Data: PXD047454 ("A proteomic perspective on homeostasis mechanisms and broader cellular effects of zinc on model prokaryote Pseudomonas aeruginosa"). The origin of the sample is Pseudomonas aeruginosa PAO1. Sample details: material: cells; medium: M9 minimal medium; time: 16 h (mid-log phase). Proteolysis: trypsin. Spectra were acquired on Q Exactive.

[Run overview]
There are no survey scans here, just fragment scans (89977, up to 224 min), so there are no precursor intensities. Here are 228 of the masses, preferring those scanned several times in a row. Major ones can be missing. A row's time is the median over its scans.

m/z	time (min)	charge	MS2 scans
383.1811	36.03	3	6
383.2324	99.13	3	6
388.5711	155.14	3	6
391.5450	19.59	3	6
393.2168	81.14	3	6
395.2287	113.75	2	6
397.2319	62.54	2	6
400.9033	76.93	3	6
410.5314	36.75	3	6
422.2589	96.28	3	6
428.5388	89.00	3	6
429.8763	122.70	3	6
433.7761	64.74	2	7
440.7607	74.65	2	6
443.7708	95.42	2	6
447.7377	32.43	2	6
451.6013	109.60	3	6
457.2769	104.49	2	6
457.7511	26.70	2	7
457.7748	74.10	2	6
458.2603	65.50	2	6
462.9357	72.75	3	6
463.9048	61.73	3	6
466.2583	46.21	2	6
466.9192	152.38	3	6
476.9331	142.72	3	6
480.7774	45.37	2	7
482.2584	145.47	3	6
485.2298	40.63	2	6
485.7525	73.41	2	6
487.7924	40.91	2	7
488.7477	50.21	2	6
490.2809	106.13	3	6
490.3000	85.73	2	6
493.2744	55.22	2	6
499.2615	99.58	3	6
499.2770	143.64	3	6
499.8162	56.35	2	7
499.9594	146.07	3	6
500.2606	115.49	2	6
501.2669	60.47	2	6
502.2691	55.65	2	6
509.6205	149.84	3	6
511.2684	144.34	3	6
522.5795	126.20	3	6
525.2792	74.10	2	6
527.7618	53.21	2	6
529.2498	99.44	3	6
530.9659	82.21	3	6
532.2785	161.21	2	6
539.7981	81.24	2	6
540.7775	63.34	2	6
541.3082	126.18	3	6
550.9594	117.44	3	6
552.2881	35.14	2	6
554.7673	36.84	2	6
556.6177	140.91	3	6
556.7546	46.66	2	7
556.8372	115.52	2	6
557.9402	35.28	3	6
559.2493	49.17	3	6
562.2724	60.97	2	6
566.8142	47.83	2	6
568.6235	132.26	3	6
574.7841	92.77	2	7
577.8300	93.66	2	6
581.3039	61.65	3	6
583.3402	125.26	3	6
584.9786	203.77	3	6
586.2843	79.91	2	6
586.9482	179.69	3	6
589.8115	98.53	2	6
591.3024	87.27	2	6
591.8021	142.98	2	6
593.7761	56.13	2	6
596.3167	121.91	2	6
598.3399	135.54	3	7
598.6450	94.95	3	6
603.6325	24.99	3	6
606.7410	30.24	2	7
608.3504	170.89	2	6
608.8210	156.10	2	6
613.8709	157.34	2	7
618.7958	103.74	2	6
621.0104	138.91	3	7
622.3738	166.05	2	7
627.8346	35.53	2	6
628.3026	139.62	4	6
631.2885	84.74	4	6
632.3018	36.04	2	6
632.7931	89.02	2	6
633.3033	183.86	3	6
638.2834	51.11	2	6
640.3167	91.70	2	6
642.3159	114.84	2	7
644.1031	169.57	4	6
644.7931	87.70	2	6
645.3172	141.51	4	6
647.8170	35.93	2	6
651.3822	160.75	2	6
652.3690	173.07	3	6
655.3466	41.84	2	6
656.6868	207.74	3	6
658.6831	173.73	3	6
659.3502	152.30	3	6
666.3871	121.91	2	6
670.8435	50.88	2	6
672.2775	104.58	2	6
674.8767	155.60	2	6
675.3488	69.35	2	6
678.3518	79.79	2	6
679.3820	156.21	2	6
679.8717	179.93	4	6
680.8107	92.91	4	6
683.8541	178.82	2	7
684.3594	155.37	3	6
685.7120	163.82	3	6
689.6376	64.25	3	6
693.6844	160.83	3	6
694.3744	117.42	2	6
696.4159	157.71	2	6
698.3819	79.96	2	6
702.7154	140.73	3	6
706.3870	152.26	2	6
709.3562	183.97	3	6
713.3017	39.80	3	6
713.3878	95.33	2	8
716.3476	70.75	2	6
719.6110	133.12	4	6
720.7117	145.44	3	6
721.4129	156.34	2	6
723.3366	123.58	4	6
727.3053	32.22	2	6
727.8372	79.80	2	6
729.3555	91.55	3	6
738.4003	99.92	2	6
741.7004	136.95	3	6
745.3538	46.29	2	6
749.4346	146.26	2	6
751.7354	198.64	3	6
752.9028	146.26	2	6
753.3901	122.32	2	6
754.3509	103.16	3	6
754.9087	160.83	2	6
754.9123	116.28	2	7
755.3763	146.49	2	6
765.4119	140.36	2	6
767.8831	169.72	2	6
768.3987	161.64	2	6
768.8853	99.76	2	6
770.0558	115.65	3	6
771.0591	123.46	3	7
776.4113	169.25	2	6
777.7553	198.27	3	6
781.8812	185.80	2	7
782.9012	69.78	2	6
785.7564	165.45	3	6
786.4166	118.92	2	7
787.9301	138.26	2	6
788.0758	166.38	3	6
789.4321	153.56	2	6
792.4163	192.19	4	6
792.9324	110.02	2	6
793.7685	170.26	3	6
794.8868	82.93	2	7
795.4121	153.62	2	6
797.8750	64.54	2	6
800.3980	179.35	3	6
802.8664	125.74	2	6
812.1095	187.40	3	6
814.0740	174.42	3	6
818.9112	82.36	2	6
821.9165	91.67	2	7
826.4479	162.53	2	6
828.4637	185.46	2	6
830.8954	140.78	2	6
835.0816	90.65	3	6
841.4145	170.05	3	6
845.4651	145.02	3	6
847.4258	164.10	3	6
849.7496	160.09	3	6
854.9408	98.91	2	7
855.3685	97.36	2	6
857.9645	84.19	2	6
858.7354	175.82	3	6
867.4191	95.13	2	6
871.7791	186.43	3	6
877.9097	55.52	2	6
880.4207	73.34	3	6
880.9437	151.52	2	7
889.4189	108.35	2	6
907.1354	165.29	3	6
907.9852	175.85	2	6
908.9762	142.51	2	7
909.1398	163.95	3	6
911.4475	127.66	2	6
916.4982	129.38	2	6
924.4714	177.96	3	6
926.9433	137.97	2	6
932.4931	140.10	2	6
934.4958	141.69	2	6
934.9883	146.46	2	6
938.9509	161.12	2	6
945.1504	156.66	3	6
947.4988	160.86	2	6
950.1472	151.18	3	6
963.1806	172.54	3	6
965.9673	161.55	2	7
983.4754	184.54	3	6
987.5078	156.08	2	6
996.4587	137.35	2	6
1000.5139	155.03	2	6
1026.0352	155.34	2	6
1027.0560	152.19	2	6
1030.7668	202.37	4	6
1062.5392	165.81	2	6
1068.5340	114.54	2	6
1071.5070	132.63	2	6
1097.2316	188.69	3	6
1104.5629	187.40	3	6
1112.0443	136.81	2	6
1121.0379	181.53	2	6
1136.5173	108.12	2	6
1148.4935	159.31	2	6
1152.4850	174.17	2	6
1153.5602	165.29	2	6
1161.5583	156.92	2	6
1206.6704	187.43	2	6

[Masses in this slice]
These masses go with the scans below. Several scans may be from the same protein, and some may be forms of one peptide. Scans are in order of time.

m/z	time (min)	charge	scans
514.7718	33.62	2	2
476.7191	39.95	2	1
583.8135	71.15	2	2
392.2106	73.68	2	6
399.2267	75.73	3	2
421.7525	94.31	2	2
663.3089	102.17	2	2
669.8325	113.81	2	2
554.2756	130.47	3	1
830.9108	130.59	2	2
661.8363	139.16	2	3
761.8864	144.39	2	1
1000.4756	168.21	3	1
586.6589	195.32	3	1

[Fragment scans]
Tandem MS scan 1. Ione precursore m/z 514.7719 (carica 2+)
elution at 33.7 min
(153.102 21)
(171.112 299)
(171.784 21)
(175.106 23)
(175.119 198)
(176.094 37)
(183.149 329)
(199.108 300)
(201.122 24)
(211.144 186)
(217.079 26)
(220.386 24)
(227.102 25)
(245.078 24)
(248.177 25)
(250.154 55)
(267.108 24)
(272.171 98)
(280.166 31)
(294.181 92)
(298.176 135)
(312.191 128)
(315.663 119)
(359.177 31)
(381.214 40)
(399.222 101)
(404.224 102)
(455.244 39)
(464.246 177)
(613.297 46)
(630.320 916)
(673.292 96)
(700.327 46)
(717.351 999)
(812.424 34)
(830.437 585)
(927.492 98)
Possible identities:
* TPLSPEQTR (0.99)
Marked peaks:
(153.102 21) "?"
(171.112 299) "a2"
(171.784 21) "?"
(175.106 23) "?"
(175.119 198) "y1"
(176.094 37) "?"
(183.149 329) "internal PL-CO"
(199.108 300) "b2"
(201.122 24) "internal LS"
(211.144 186) "internal PL"
(217.079 26) "?"
(220.386 24) "?"
(227.102 25) "internal PE"
(245.078 24) "?"
(248.177 25) "?"
(250.154 55) "?"
(267.108 24) "?"
(272.171 98) "?"
(280.166 31) "internal PLS-H2O"
(294.181 92) "b3-H2O"
(298.176 135) "internal PLS"
(312.191 128) "b3"
(315.663 119) "y5(2+)"
(359.177 31) "y6(2+)"
(381.214 40) "b4-H2O"
(399.222 101) "b4"
(404.224 102) "y3"
(455.244 39) "y8-H2O(2+)"
(464.246 177) "y8(2+)"
(613.297 46) "y5-NH3"
(630.320 916) "y5"
(673.292 96) "?"
(700.327 46) "y6-NH3"
(717.351 999) "y6"
(812.424 34) "y7-H2O"
(830.437 585) "y7"
(927.492 98) "y8"

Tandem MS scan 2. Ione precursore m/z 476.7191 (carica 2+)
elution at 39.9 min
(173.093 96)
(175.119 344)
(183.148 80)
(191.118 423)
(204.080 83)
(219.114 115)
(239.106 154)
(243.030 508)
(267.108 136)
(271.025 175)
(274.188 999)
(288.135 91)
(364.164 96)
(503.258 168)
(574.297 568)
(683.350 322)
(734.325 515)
Possible identities:
* AFC(+57.02)AGGDVR (0.99)
Marked peaks:
(173.093 96) "?"
(175.119 344) "y1"
(183.148 80) "?"
(191.118 423) "a2"
(204.080 83) "?"
(219.114 115) "b2"
(239.106 154) "?"
(243.030 508) "?"
(267.108 136) "?"
(271.025 175) "?"
(274.188 999) "y2"
(288.135 91) "?"
(364.164 96) "?"
(503.258 168) "y5"
(574.297 568) "y6"
(683.350 322) "?"
(734.325 515) "y7"

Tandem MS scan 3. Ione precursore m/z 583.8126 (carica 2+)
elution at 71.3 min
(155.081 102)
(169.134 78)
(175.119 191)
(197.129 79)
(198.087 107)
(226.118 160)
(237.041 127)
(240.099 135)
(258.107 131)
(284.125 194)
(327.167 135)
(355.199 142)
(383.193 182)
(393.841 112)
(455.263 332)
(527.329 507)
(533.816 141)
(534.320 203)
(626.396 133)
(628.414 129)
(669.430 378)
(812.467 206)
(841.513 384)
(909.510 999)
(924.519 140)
Possible identities:
* EQPGEVPALAR (0.99)
Marked peaks:
(155.081 102) "internal PG"
(169.134 78) "internal VP-CO"
(175.119 191) "y1"
(197.129 79) "internal VP"
(198.087 107) "?"
(226.118 160) "internal QP"
(237.041 127) "?"
(240.099 135) "b2-H2O"
(258.107 131) "b2"
(284.125 194) "internal PGE"
(327.167 135) "a3"
(355.199 142) "?"
(383.193 182) "internal PGEV"
(393.841 112) "?"
(455.263 332) "y9(2+)"
(527.329 507) "y5"
(533.816 141) "?"
(534.320 203) "?"
(626.396 133) "y6"
(628.414 129) "?"
(669.430 378) "?"
(812.467 206) "y8"
(841.513 384) "?"
(909.510 999) "y9"
(924.519 140) "?"

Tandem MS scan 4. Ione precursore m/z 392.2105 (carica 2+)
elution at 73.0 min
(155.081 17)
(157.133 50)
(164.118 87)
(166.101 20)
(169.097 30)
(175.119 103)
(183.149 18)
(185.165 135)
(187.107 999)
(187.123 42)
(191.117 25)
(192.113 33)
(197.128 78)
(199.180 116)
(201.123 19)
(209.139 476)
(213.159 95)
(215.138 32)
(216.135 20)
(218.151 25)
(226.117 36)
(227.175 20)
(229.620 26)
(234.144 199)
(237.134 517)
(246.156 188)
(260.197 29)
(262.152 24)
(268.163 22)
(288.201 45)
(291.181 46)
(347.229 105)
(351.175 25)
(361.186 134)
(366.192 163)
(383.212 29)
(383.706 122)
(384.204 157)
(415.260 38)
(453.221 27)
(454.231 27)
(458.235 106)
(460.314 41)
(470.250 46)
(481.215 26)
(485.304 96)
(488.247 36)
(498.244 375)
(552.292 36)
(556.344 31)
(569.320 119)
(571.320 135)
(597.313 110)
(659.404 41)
Possible identities:
* HVFNVPA (0.90)
Marked peaks:
(155.081 17) "?"
(157.133 50) "?"
(164.118 87) "?"
(166.101 20) "?"
(169.097 30) "y2-H2O"
(175.119 103) "?"
(183.149 18) "?"
(185.165 135) "?"
(187.107 999) "y2"
(187.123 42) "?"
(191.117 25) "?"
(192.113 33) "?"
(197.128 78) "internal VP"
(199.180 116) "?"
(201.123 19) "?"
(209.139 476) "a2"
(213.159 95) "?"
(215.138 32) "?"
(216.135 20) "?"
(218.151 25) "?"
(226.117 36) "?"
(227.175 20) "?"
(229.620 26) "?"
(234.144 199) "?"
(237.134 517) "b2"
(246.156 188) "?"
(260.197 29) "?"
(262.152 24) "?"
(268.163 22) "y3-H2O"
(288.201 45) "?"
(291.181 46) "?"
(347.229 105) "?"
(351.175 25) "?"
(361.186 134) "internal VFN"
(366.192 163) "b3-H2O"
(383.212 29) "?"
(383.706 122) "?"
(384.204 157) "b3"
(415.260 38) "?"
(453.221 27) "?"
(454.231 27) "?"
(458.235 106) "internal FNVP"
(460.314 41) "?"
(470.250 46) "a4"
(481.215 26) "b4-NH3"
(485.304 96) "?"
(488.247 36) "?"
(498.244 375) "b4"
(552.292 36) "?"
(556.344 31) "?"
(569.320 119) "a5"
(571.320 135) "?"
(597.313 110) "b5"
(659.404 41) "?"

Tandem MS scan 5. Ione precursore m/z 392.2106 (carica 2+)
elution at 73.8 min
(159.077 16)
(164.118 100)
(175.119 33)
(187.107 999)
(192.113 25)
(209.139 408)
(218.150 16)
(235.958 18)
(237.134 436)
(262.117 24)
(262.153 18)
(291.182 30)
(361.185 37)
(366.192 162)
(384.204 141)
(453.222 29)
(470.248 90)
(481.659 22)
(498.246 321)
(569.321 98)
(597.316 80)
Same precursor as scan 4. Recurring here: that scan's b2, b3, b4, b5 and y2.
Possible identities:
* HVFNVPA (0.98)
Marked peaks:
(159.077 16) "?"
(164.118 100) "?"
(175.119 33) "?"
(187.107 999) "y2"
(192.113 25) "?"
(209.139 408) "a2"
(218.150 16) "?"
(235.958 18) "?"
(237.134 436) "b2"
(262.117 24) "internal FN"
(262.153 18) "?"
(291.182 30) "?"
(361.185 37) "internal VFN"
(366.192 162) "b3-H2O"
(384.204 141) "b3"
(453.222 29) "?"
(470.248 90) "a4"
(481.659 22) "?"
(498.246 321) "b4"
(569.321 98) "a5"
(597.316 80) "b5"

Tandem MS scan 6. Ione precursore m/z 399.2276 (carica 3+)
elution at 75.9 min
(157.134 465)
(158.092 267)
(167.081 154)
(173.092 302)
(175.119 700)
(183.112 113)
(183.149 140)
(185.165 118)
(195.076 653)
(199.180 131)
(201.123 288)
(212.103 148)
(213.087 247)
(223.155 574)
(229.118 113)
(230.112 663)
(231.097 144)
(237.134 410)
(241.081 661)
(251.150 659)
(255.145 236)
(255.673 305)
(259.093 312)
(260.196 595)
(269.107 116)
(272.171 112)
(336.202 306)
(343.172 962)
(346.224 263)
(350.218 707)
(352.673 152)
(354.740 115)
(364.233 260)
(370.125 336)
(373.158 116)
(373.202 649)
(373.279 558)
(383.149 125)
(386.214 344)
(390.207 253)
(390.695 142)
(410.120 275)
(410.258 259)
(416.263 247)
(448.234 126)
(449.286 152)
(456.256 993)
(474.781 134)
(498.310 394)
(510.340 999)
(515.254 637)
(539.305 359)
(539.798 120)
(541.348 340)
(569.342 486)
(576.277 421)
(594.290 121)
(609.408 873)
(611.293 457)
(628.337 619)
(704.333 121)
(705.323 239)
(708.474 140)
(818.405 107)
Possible identities:
* TQEEVVHILK (0.99)
Marked peaks:
(157.134 465) "?"
(158.092 267) "?"
(167.081 154) "?"
(173.092 302) "?"
(175.119 700) "?"
(183.112 113) "?"
(183.149 140) "?"
(185.165 118) "?"
(195.076 653) "?"
(199.180 131) "?"
(201.123 288) "?"
(212.103 148) "b2-H2O"
(213.087 247) "b2-NH3"
(223.155 574) "?"
(229.118 113) "?"
(230.112 663) "b2"
(231.097 144) "?"
(237.134 410) "?"
(241.081 661) "?"
(251.150 659) "?"
(255.145 236) "?"
(255.673 305) "y4(2+)"
(259.093 312) "?"
(260.196 595) "y2"
(269.107 116) "?"
(272.171 112) "?"
(336.202 306) "internal VVH"
(343.172 962) "?"
(346.224 263) "y6-NH3(2+)"
(350.218 707) "internal VHI"
(352.673 152) "?"
(354.740 115) "y6(2+)"
(364.233 260) "internal HIL"
(370.125 336) "?"
(373.158 116) "?"
(373.202 649) "?"
(373.279 558) "y3"
(383.149 125) "?"
(386.214 344) "?"
(390.207 253) "?"
(390.695 142) "?"
(410.120 275) "?"
(410.258 259) "y7-H2O(2+)"
(416.263 247) "?"
(448.234 126) "?"
(449.286 152) "internal VVHI"
(456.256 993) "?"
(474.781 134) "y8-H2O(2+)"
(498.310 394) "?"
(510.340 999) "y4"
(515.254 637) "?"
(539.305 359) "y9-NH3(2+)"
(539.798 120) "?"
(541.348 340) "?"
(569.342 486) "?"
(576.277 421) "?"
(594.290 121) "?"
(609.408 873) "y5"
(611.293 457) "?"
(628.337 619) "?"
(704.333 121) "?"
(705.323 239) "?"
(708.474 140) "y6"
(818.405 107) "?"

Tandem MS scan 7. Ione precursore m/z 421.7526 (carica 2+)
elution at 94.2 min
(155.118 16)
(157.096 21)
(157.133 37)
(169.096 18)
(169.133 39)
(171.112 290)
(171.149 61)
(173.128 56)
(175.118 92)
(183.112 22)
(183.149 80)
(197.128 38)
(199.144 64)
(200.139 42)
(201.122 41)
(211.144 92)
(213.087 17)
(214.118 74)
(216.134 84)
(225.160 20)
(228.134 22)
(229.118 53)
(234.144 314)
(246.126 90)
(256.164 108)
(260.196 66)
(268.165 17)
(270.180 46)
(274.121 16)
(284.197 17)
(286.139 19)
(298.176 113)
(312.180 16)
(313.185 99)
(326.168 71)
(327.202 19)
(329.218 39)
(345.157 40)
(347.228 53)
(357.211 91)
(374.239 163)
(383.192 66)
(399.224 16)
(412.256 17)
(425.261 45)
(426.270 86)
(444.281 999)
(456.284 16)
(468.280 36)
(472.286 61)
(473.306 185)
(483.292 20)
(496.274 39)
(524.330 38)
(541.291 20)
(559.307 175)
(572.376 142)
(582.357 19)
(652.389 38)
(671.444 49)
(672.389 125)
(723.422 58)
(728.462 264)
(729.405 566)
Possible identities:
* LGIDPLSK (0.99)
Marked peaks:
(155.118 16) "?"
(157.096 21) "?"
(157.133 37) "?"
(169.096 18) "?"
(169.133 39) "?"
(171.112 290) "b2"
(171.149 61) "?"
(173.128 56) "internal LS-CO"
(175.118 92) "?"
(183.112 22) "internal LS-H2O"
(183.149 80) "internal PL-CO"
(197.128 38) "?"
(199.144 64) "?"
(200.139 42) "?"
(201.122 41) "internal LS"
(211.144 92) "internal PL"
(213.087 17) "internal DP"
(214.118 74) "?"
(216.134 84) "y2-H2O"
(225.160 20) "?"
(228.134 22) "?"
(229.118 53) "internal ID"
(234.144 314) "y2"
(246.126 90) "?"
(256.164 108) "?"
(260.196 66) "?"
(268.165 17) "?"
(270.180 46) "?"
(274.121 16) "?"
(284.197 17) "b3"
(286.139 19) "internal GID"
(298.176 113) "internal PLS"
(312.180 16) "?"
(313.185 99) "?"
(326.168 71) "internal IDP"
(327.202 19) "?"
(329.218 39) "y3-H2O"
(345.157 40) "?"
(347.228 53) "y3"
(357.211 91) "?"
(374.239 163) "?"
(383.192 66) "internal GIDP"
(399.224 16) "b4"
(412.256 17) "?"
(425.261 45) "?"
(426.270 86) "y4-H2O"
(444.281 999) "y4"
(456.284 16) "?"
(468.280 36) "a5"
(472.286 61) "?"
(473.306 185) "?"
(483.292 20) "?"
(496.274 39) "b5"
(524.330 38) "?"
(541.291 20) "?"
(559.307 175) "y5"
(572.376 142) "?"
(582.357 19) "?"
(652.389 38) "?"
(671.444 49) "?"
(672.389 125) "y6"
(723.422 58) "?"
(728.462 264) "?"
(729.405 566) "?"
Another precursor seems to contribute: IGVVVNLK/2 at m/z 421.28, with y2 260.196, b3 270.180, y3 374.239, y4 473.306, y5 572.376, b6 582.357, y6 671.444, y7 728.462

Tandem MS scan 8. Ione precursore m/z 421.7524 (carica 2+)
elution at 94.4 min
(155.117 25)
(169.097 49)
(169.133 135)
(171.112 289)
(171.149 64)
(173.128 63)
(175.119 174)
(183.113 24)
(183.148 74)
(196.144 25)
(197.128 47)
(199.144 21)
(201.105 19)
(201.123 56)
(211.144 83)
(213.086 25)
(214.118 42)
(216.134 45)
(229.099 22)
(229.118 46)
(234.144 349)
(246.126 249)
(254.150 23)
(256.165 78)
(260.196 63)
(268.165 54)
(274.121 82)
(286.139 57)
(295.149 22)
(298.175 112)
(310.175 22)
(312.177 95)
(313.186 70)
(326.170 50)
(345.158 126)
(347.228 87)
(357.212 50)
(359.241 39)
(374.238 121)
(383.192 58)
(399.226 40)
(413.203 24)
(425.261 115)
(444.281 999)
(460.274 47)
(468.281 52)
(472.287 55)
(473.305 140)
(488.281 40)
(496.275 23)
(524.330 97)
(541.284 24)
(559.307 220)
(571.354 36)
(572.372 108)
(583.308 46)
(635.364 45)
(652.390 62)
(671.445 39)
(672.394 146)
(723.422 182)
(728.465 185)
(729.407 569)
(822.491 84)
Same precursor as scan 7 and at about the same time. Shared peaks include scan 7's b2, b4, b5, y2, y3, y4, y5 and y6.
Possible identities:
* LGIDPLSK (0.99)
Marked peaks:
(155.117 25) "?"
(169.097 49) "?"
(169.133 135) "?"
(171.112 289) "b2"
(171.149 64) "?"
(173.128 63) "internal LS-CO"
(175.119 174) "?"
(183.113 24) "internal LS-H2O"
(183.148 74) "internal PL-CO"
(196.144 25) "?"
(197.128 47) "?"
(199.144 21) "?"
(201.105 19) "?"
(201.123 56) "internal LS"
(211.144 83) "internal PL"
(213.086 25) "internal DP"
(214.118 42) "?"
(216.134 45) "y2-H2O"
(229.099 22) "?"
(229.118 46) "internal ID"
(234.144 349) "y2"
(246.126 249) "?"
(254.150 23) "?"
(256.165 78) "?"
(260.196 63) "?"
(268.165 54) "?"
(274.121 82) "?"
(286.139 57) "internal GID"
(295.149 22) "?"
(298.175 112) "internal PLS"
(310.175 22) "?"
(312.177 95) "?"
(313.186 70) "?"
(326.170 50) "internal IDP"
(345.158 126) "?"
(347.228 87) "y3"
(357.212 50) "?"
(359.241 39) "?"
(374.238 121) "?"
(383.192 58) "internal GIDP"
(399.226 40) "b4"
(413.203 24) "internal DPLS"
(425.261 115) "?"
(444.281 999) "y4"
(460.274 47) "?"
(468.281 52) "a5"
(472.287 55) "?"
(473.305 140) "?"
(488.281 40) "?"
(496.275 23) "b5"
(524.330 97) "?"
(541.284 24) "?"
(559.307 220) "y5"
(571.354 36) "?"
(572.372 108) "?"
(583.308 46) "?"
(635.364 45) "?"
(652.390 62) "?"
(671.445 39) "?"
(672.394 146) "y6"
(723.422 182) "?"
(728.465 185) "?"
(729.407 569) "y7"
(822.491 84) "?"
Another precursor seems to contribute: IGVVVNLK/2 at m/z 421.28, with y2 260.196, y3 374.238, y4 473.305, y5 572.372, y6 671.445, y7 728.465

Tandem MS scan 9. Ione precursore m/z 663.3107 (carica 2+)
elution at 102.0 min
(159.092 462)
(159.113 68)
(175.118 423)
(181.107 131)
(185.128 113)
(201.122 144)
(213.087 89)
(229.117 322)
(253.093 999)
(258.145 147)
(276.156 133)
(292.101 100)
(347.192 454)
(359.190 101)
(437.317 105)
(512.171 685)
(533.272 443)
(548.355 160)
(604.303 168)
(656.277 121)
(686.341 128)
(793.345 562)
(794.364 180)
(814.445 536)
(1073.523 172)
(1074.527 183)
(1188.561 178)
Possible identities:
* HDSGDPLAWAEK (0.99)
Marked peaks:
(159.092 462) "Imm-W"
(159.113 68) "?"
(175.118 423) "?"
(181.107 131) "?"
(185.128 113) "internal LA"
(201.122 144) "?"
(213.087 89) "internal DP"
(229.117 322) "?"
(253.093 999) "b2"
(258.145 147) "y2-H2O"
(276.156 133) "y2"
(292.101 100) "?"
(347.192 454) "y3"
(359.190 101) "?"
(437.317 105) "?"
(512.171 685) "b5"
(533.272 443) "y4"
(548.355 160) "?"
(604.303 168) "y5"
(656.277 121) "?"
(686.341 128) "?"
(793.345 562) "b8"
(794.364 180) "?"
(814.445 536) "y7"
(1073.523 172) "y10"
(1074.527 183) "y10+i"
(1188.561 178) "y11"

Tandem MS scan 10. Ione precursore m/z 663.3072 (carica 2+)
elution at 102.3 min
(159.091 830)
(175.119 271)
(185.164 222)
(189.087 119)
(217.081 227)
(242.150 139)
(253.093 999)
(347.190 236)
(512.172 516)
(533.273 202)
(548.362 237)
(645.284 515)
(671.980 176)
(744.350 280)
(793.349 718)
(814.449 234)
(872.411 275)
Same precursor as scan 9 and at about the same time. The peaks in common include scan 9's b2, b5, b8, y3, y4 and y7.
Possible identities:
* HDSGDPLAWAEK (0.90)
Marked peaks:
(159.091 830) "Imm-W"
(175.119 271) "?"
(185.164 222) "?"
(189.087 119) "?"
(217.081 227) "?"
(242.150 139) "?"
(253.093 999) "b2"
(347.190 236) "y3"
(512.172 516) "b5"
(533.273 202) "y4"
(548.362 237) "?"
(645.284 515) "?"
(671.980 176) "?"
(744.350 280) "?"
(793.349 718) "b8"
(814.449 234) "y7"
(872.411 275) "?"

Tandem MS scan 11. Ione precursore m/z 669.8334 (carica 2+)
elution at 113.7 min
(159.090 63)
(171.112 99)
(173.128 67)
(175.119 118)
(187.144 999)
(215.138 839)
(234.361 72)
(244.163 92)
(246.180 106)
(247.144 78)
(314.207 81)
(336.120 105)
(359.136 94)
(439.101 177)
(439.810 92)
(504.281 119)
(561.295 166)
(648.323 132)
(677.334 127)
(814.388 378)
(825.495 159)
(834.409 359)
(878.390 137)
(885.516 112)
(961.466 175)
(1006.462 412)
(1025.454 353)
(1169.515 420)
Possible identities:
* TLVFSDGLDM(+15.99)PK (0.90)
Marked peaks:
(159.090 63) "?"
(171.112 99) "?"
(173.128 67) "?"
(175.119 118) "?"
(187.144 999) "a2"
(215.138 839) "b2"
(234.361 72) "?"
(244.163 92) "y2"
(246.180 106) "?"
(247.144 78) "internal VF"
(314.207 81) "b3"
(336.120 105) "?"
(359.136 94) "?"
(439.101 177) "?"
(439.810 92) "?"
(504.281 119) "?"
(561.295 166) "?"
(648.323 132) "?"
(677.334 127) "?"
(814.388 378) "y8-CH4SO"
(825.495 159) "?"
(834.409 359) "?"
(878.390 137) "y8"
(885.516 112) "?"
(961.466 175) "y9-CH4SO"
(1006.462 412) "?"
(1025.454 353) "y9"
(1169.515 420) "?"
Another precursor seems to contribute: VAYGDWSGELSR/2 at m/z 670.31, with b2 171.112, y1 175.119, y5 561.295, y7 834.409, y9 1006.462, y10 1169.515

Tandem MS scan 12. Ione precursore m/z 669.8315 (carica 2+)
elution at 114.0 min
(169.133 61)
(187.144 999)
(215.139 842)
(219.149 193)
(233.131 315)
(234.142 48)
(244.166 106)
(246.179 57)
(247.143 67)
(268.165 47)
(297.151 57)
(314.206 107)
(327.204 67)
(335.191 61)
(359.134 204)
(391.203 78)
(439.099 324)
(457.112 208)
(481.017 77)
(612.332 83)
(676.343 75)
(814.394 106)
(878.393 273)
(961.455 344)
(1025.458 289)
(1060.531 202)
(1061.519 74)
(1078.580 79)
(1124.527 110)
Same precursor as scan 11 and at about the same time. Shared peaks include that scan's b2, b3, y2, y8 and y9.
Possible identities:
* TLVFSDGLDM(+15.99)PK (0.99)
Marked peaks:
(169.133 61) "?"
(187.144 999) "a2"
(215.139 842) "b2"
(219.149 193) "internal VF-CO"
(233.131 315) "?"
(234.142 48) "?"
(244.166 106) "y2"
(246.179 57) "?"
(247.143 67) "internal VF"
(268.165 47) "?"
(297.151 57) "?"
(314.206 107) "b3"
(327.204 67) "y3-CH4SO"
(335.191 61) "?"
(359.134 204) "?"
(391.203 78) "y3"
(439.099 324) "?"
(457.112 208) "?"
(481.017 77) "?"
(612.332 83) "y6-CH4SO"
(676.343 75) "?"
(814.394 106) "y8-CH4SO"
(878.393 273) "y8"
(961.455 344) "?"
(1025.458 289) "y9"
(1060.531 202) "y10-CH4SO"
(1061.519 74) "?"
(1078.580 79) "?"
(1124.527 110) "y10"

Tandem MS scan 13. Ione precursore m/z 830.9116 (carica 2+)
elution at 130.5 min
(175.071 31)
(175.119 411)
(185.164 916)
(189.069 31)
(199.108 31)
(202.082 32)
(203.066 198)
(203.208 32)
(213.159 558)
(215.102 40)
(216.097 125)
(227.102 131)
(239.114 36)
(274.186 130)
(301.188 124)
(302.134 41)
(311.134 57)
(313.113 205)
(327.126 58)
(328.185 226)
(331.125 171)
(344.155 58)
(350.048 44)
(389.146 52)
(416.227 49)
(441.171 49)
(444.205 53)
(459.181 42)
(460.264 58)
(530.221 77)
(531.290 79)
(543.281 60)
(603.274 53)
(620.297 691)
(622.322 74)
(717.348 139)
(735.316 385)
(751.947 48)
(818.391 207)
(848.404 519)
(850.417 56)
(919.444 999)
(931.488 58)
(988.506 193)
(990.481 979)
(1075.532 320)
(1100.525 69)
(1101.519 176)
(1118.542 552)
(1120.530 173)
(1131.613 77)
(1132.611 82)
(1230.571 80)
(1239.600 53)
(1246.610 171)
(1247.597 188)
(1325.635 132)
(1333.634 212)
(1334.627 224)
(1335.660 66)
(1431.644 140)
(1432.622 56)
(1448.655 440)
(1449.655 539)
Possible identities:
* LVDSQQAALDC(+57.02)WVR (0.99)
Marked peaks:
(175.071 31) "internal DS-CO"
(175.119 411) "y1"
(185.164 916) "a2"
(189.069 31) "?"
(199.108 31) "?"
(202.082 32) "?"
(203.066 198) "internal DS"
(203.208 32) "?"
(213.159 558) "b2"
(215.102 40) "internal VD"
(216.097 125) "internal SQ"
(227.102 131) "?"
(239.114 36) "?"
(274.186 130) "y2"
(301.188 124) "?"
(302.134 41) "internal VDS"
(311.134 57) "?"
(313.113 205) "internal DSQ-H2O"
(327.126 58) "?"
(328.185 226) "b3"
(331.125 171) "internal DSQ"
(344.155 58) "internal SQQ"
(350.048 44) "?"
(389.146 52) "internal LDC(+57.02)"
(416.227 49) "?"
(441.171 49) "?"
(444.205 53) "?"
(459.181 42) "internal DSQQ"
(460.264 58) "y3"
(530.221 77) "?"
(531.290 79) "?"
(543.281 60) "b5"
(603.274 53) "y4-NH3"
(620.297 691) "y4"
(622.322 74) "?"
(717.348 139) "?"
(735.316 385) "y5"
(751.947 48) "?"
(818.391 207) "?"
(848.404 519) "y6"
(850.417 56) "?"
(919.444 999) "y7"
(931.488 58) "?"
(988.506 193) "?"
(990.481 979) "y8"
(1075.532 320) "?"
(1100.525 69) "y9-H2O"
(1101.519 176) "y9-NH3"
(1118.542 552) "y9"
(1120.530 173) "?"
(1131.613 77) "?"
(1132.611 82) "?"
(1230.571 80) "?"
(1239.600 53) "?"
(1246.610 171) "y10"
(1247.597 188) "?"
(1325.635 132) "?"
(1333.634 212) "y11"
(1334.627 224) "y11+i"
(1335.660 66) "?"
(1431.644 140) "y12-NH3"
(1432.622 56) "?"
(1448.655 440) "y12"
(1449.655 539) "y12+i"
Another precursor seems to contribute: GMFSYSGLTADQVER/2 at m/z 830.88, with b2 189.069, y4 531.290, y6 717.348, y8 931.488, y9 988.506, y10 1075.532, y12 1325.635

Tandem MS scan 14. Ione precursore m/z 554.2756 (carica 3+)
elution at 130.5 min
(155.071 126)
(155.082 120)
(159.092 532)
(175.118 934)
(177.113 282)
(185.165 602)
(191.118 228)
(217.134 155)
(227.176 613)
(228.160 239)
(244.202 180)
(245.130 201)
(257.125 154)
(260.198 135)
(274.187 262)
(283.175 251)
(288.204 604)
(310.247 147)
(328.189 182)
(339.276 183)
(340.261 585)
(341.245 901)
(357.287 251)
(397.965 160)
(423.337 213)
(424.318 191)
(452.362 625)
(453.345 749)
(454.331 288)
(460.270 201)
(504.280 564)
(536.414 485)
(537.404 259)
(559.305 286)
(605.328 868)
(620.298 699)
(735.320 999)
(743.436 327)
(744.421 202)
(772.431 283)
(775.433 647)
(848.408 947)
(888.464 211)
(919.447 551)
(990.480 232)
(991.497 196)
Same neutral mass as scan 13, at another charge and at about the same time. The peaks in common include scan 13's y1, y2, y3, y4, y5, y6, y7 and y8.
Possible identities:
* LVDSQQAALDC(+57.02)WVR (0.99)
Marked peaks:
(155.071 126) "?"
(155.082 120) "?"
(159.092 532) "Imm-W"
(175.118 934) "y1"
(177.113 282) "?"
(185.165 602) "a2"
(191.118 228) "?"
(217.134 155) "?"
(227.176 613) "?"
(228.160 239) "?"
(244.202 180) "?"
(245.130 201) "?"
(257.125 154) "?"
(260.198 135) "?"
(274.187 262) "y2"
(283.175 251) "?"
(288.204 604) "?"
(310.247 147) "?"
(328.189 182) "b3"
(339.276 183) "?"
(340.261 585) "?"
(341.245 901) "?"
(357.287 251) "?"
(397.965 160) "?"
(423.337 213) "?"
(424.318 191) "?"
(452.362 625) "?"
(453.345 749) "?"
(454.331 288) "?"
(460.270 201) "y3"
(504.280 564) "?"
(536.414 485) "?"
(537.404 259) "?"
(559.305 286) "?"
(605.328 868) "?"
(620.298 699) "y4"
(735.320 999) "y5"
(743.436 327) "?"
(744.421 202) "?"
(772.431 283) "?"
(775.433 647) "?"
(848.408 947) "y6"
(888.464 211) "?"
(919.447 551) "y7"
(990.480 232) "y8"
(991.497 196) "?"

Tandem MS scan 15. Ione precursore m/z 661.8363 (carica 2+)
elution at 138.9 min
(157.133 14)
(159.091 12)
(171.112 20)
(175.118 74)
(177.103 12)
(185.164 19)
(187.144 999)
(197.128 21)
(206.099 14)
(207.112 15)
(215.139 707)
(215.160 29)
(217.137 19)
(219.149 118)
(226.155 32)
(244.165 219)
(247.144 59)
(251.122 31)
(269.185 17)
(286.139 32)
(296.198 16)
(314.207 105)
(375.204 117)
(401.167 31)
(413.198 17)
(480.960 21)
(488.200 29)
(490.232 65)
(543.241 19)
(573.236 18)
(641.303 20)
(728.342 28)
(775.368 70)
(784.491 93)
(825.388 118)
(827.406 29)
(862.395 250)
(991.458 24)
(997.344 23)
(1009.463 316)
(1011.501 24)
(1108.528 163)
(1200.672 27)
Compared with scan 12, the neutral mass is about 15.99 Da lighter. Shared peaks include that scan's b2, b3 and y2. Moved by the same mass: that scan's y3 to 375.204, y8 to 862.395, y9 to 1009.463, y10 to 1108.528.
Possible identities:
* TLVFSDGLDMPK (0.99)
Marked peaks:
(157.133 14) "?"
(159.091 12) "?"
(171.112 20) "internal GL"
(175.118 74) "?"
(177.103 12) "?"
(185.164 19) "?"
(187.144 999) "a2"
(197.128 21) "b2-H2O"
(206.099 14) "?"
(207.112 15) "?"
(215.139 707) "b2"
(215.160 29) "?"
(217.137 19) "?"
(219.149 118) "internal VF-CO"
(226.155 32) "y2-H2O"
(244.165 219) "y2"
(247.144 59) "internal VF"
(251.122 31) "?"
(269.185 17) "?"
(286.139 32) "internal DGL"
(296.198 16) "b3-H2O"
(314.207 105) "b3"
(375.204 117) "y3"
(401.167 31) "internal DGLD"
(413.198 17) "?"
(480.960 21) "?"
(488.200 29) "?"
(490.232 65) "y4"
(543.241 19) "?"
(573.236 18) "?"
(641.303 20) "?"
(728.342 28) "?"
(775.368 70) "y7"
(784.491 93) "?"
(825.388 118) "?"
(827.406 29) "?"
(862.395 250) "y8"
(991.458 24) "y9-H2O"
(997.344 23) "?"
(1009.463 316) "y9"
(1011.501 24) "?"
(1108.528 163) "y10"
(1200.672 27) "?"

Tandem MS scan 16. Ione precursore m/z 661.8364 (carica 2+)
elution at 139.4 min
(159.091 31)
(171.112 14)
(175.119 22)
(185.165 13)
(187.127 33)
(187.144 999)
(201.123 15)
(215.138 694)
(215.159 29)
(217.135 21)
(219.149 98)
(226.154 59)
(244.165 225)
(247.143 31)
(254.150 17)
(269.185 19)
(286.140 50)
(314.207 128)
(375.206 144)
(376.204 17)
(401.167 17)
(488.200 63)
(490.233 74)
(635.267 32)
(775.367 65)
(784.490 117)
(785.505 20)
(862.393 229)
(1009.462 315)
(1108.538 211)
The same precursor as scan 15. The peaks in common include scan 15's b3, y2, y3, y4, y7, y8, y9 and y10.
Possible identities:
* TLVFSDGLDMPK (0.99)
Marked peaks:
(159.091 31) "?"
(171.112 14) "internal GL"
(175.119 22) "?"
(185.165 13) "?"
(187.127 33) "?"
(187.144 999) "a2"
(201.123 15) "?"
(215.138 694) "b2"
(215.159 29) "?"
(217.135 21) "?"
(219.149 98) "internal VF-CO"
(226.154 59) "y2-H2O"
(244.165 225) "y2"
(247.143 31) "internal VF"
(254.150 17) "?"
(269.185 19) "?"
(286.140 50) "internal DGL"
(314.207 128) "b3"
(375.206 144) "y3"
(376.204 17) "?"
(401.167 17) "internal DGLD"
(488.200 63) "?"
(490.233 74) "y4"
(635.267 32) "?"
(775.367 65) "y7"
(784.490 117) "?"
(785.505 20) "?"
(862.393 229) "y8"
(1009.462 315) "y9"
(1108.538 211) "y10"

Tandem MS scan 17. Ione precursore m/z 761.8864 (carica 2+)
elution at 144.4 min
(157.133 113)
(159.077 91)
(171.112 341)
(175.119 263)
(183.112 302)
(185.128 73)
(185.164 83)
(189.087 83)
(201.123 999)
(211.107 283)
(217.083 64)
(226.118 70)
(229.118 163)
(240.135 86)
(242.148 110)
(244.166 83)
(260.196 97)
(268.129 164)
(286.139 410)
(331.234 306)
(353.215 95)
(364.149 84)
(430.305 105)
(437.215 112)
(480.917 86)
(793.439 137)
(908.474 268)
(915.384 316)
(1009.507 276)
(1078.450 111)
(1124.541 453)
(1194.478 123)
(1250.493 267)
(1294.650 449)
Possible identities:
* EVGLDTDSFEVALK (0.99)
Marked peaks:
(157.133 113) "internal AL-CO"
(159.077 91) "?"
(171.112 341) "internal GL"
(175.119 263) "?"
(183.112 302) "?"
(185.128 73) "internal AL"
(185.164 83) "?"
(189.087 83) "internal DT-CO"
(201.123 999) "a2"
(211.107 283) "b2-H2O"
(217.083 64) "internal DT"
(226.118 70) "?"
(229.118 163) "b2"
(240.135 86) "?"
(242.148 110) "?"
(244.166 83) "?"
(260.196 97) "y2"
(268.129 164) "b3-H2O"
(286.139 410) "b3"
(331.234 306) "y3"
(353.215 95) "?"
(364.149 84) "internal SFE"
(430.305 105) "y4"
(437.215 112) "?"
(480.917 86) "?"
(793.439 137) "y7"
(908.474 268) "y8"
(915.384 316) "?"
(1009.507 276) "y9"
(1078.450 111) "?"
(1124.541 453) "y10"
(1194.478 123) "?"
(1250.493 267) "?"
(1294.650 449) "y12"
Another precursor seems to contribute: TGIGDYSFEDFDR/2 at m/z 761.33, with b2 159.077, y1 175.119, y3 437.215, y7 915.384, y8 1078.450, y10 1250.493

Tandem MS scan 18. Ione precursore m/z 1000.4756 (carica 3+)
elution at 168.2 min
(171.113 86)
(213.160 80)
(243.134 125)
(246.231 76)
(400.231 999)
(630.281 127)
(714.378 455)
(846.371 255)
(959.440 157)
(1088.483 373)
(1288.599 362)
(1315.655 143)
Possible identities:
* LGSESDADHLSSLTQGLSLEITDDDPAGR (0.90)
Marked peaks:
(171.113 86) "b2"
(213.160 80) "?"
(243.134 125) "internal LE"
(246.231 76) "?"
(400.231 999) "y4"
(630.281 127) "y6"
(714.378 455) "?"
(846.371 255) "?"
(959.440 157) "y9"
(1088.483 373) "y10"
(1288.599 362) "y12"
(1315.655 143) "?"

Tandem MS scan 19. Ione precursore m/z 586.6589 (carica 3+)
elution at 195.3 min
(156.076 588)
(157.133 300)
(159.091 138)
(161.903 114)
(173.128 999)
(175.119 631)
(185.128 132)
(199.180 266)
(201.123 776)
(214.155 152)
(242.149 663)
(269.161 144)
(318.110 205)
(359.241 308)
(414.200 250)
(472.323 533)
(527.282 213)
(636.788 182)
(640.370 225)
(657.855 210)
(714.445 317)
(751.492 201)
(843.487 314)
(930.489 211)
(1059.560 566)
Possible identities: no confident match

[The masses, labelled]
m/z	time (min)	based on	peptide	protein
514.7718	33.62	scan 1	TPLSPEQTR	pilU
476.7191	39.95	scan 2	AFC(+57.02)AGGDVR	3-hydroxyisobutyryl-CoA hydrolase (Q9I5I5)
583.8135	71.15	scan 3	EQPGEVPALAR	3-hydroxyisobutyryl-CoA hydrolase (Q9I5I5)
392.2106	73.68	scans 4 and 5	HVFNVPA	pncB1
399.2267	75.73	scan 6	TQEEVVHILK	pncB1
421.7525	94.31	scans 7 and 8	LGIDPLSK	pncB1
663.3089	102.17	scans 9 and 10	HDSGDPLAWAEK	pncB1
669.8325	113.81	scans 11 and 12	TLVFSDGLDM(+15.99)PK	pncB1
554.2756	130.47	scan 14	LVDSQQAALDC(+57.02)WVR	pncB1
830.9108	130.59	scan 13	LVDSQQAALDC(+57.02)WVR	pncB1
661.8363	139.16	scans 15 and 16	TLVFSDGLDMPK	pncB1
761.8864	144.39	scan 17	EVGLDTDSFEVALK	pilU
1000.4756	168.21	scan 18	LGSESDADHLSSLTQGLSLEITDDDPAGR	pilU
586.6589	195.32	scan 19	unknown	-

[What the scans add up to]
- Scans 1, 17 and 18: 3 peptides of Type IV pilus ATPase PilU (pilU, G3XCX3). These scans cover residues 40-48, 177-190 and 351-379 of its 382 residues.
- Scans 2 and 3: 2 peptides of 3-hydroxyisobutyryl-CoA hydrolase (PA0744, Q9I5I5). These scans cover residues 63-71 and 79-89 of its 367 residues.
- Scans 4, 5, 6, 7, 8, 9, 10, 11, 12, 13, 14, 15 and 16: 6 peptides of Nicotinate phosphoribosyltransferase 1 (pncB1, Q9HUP4). These scans cover residues 186-195, 237-250, 286-297, 305-324 and 393-399 of its 399 residues.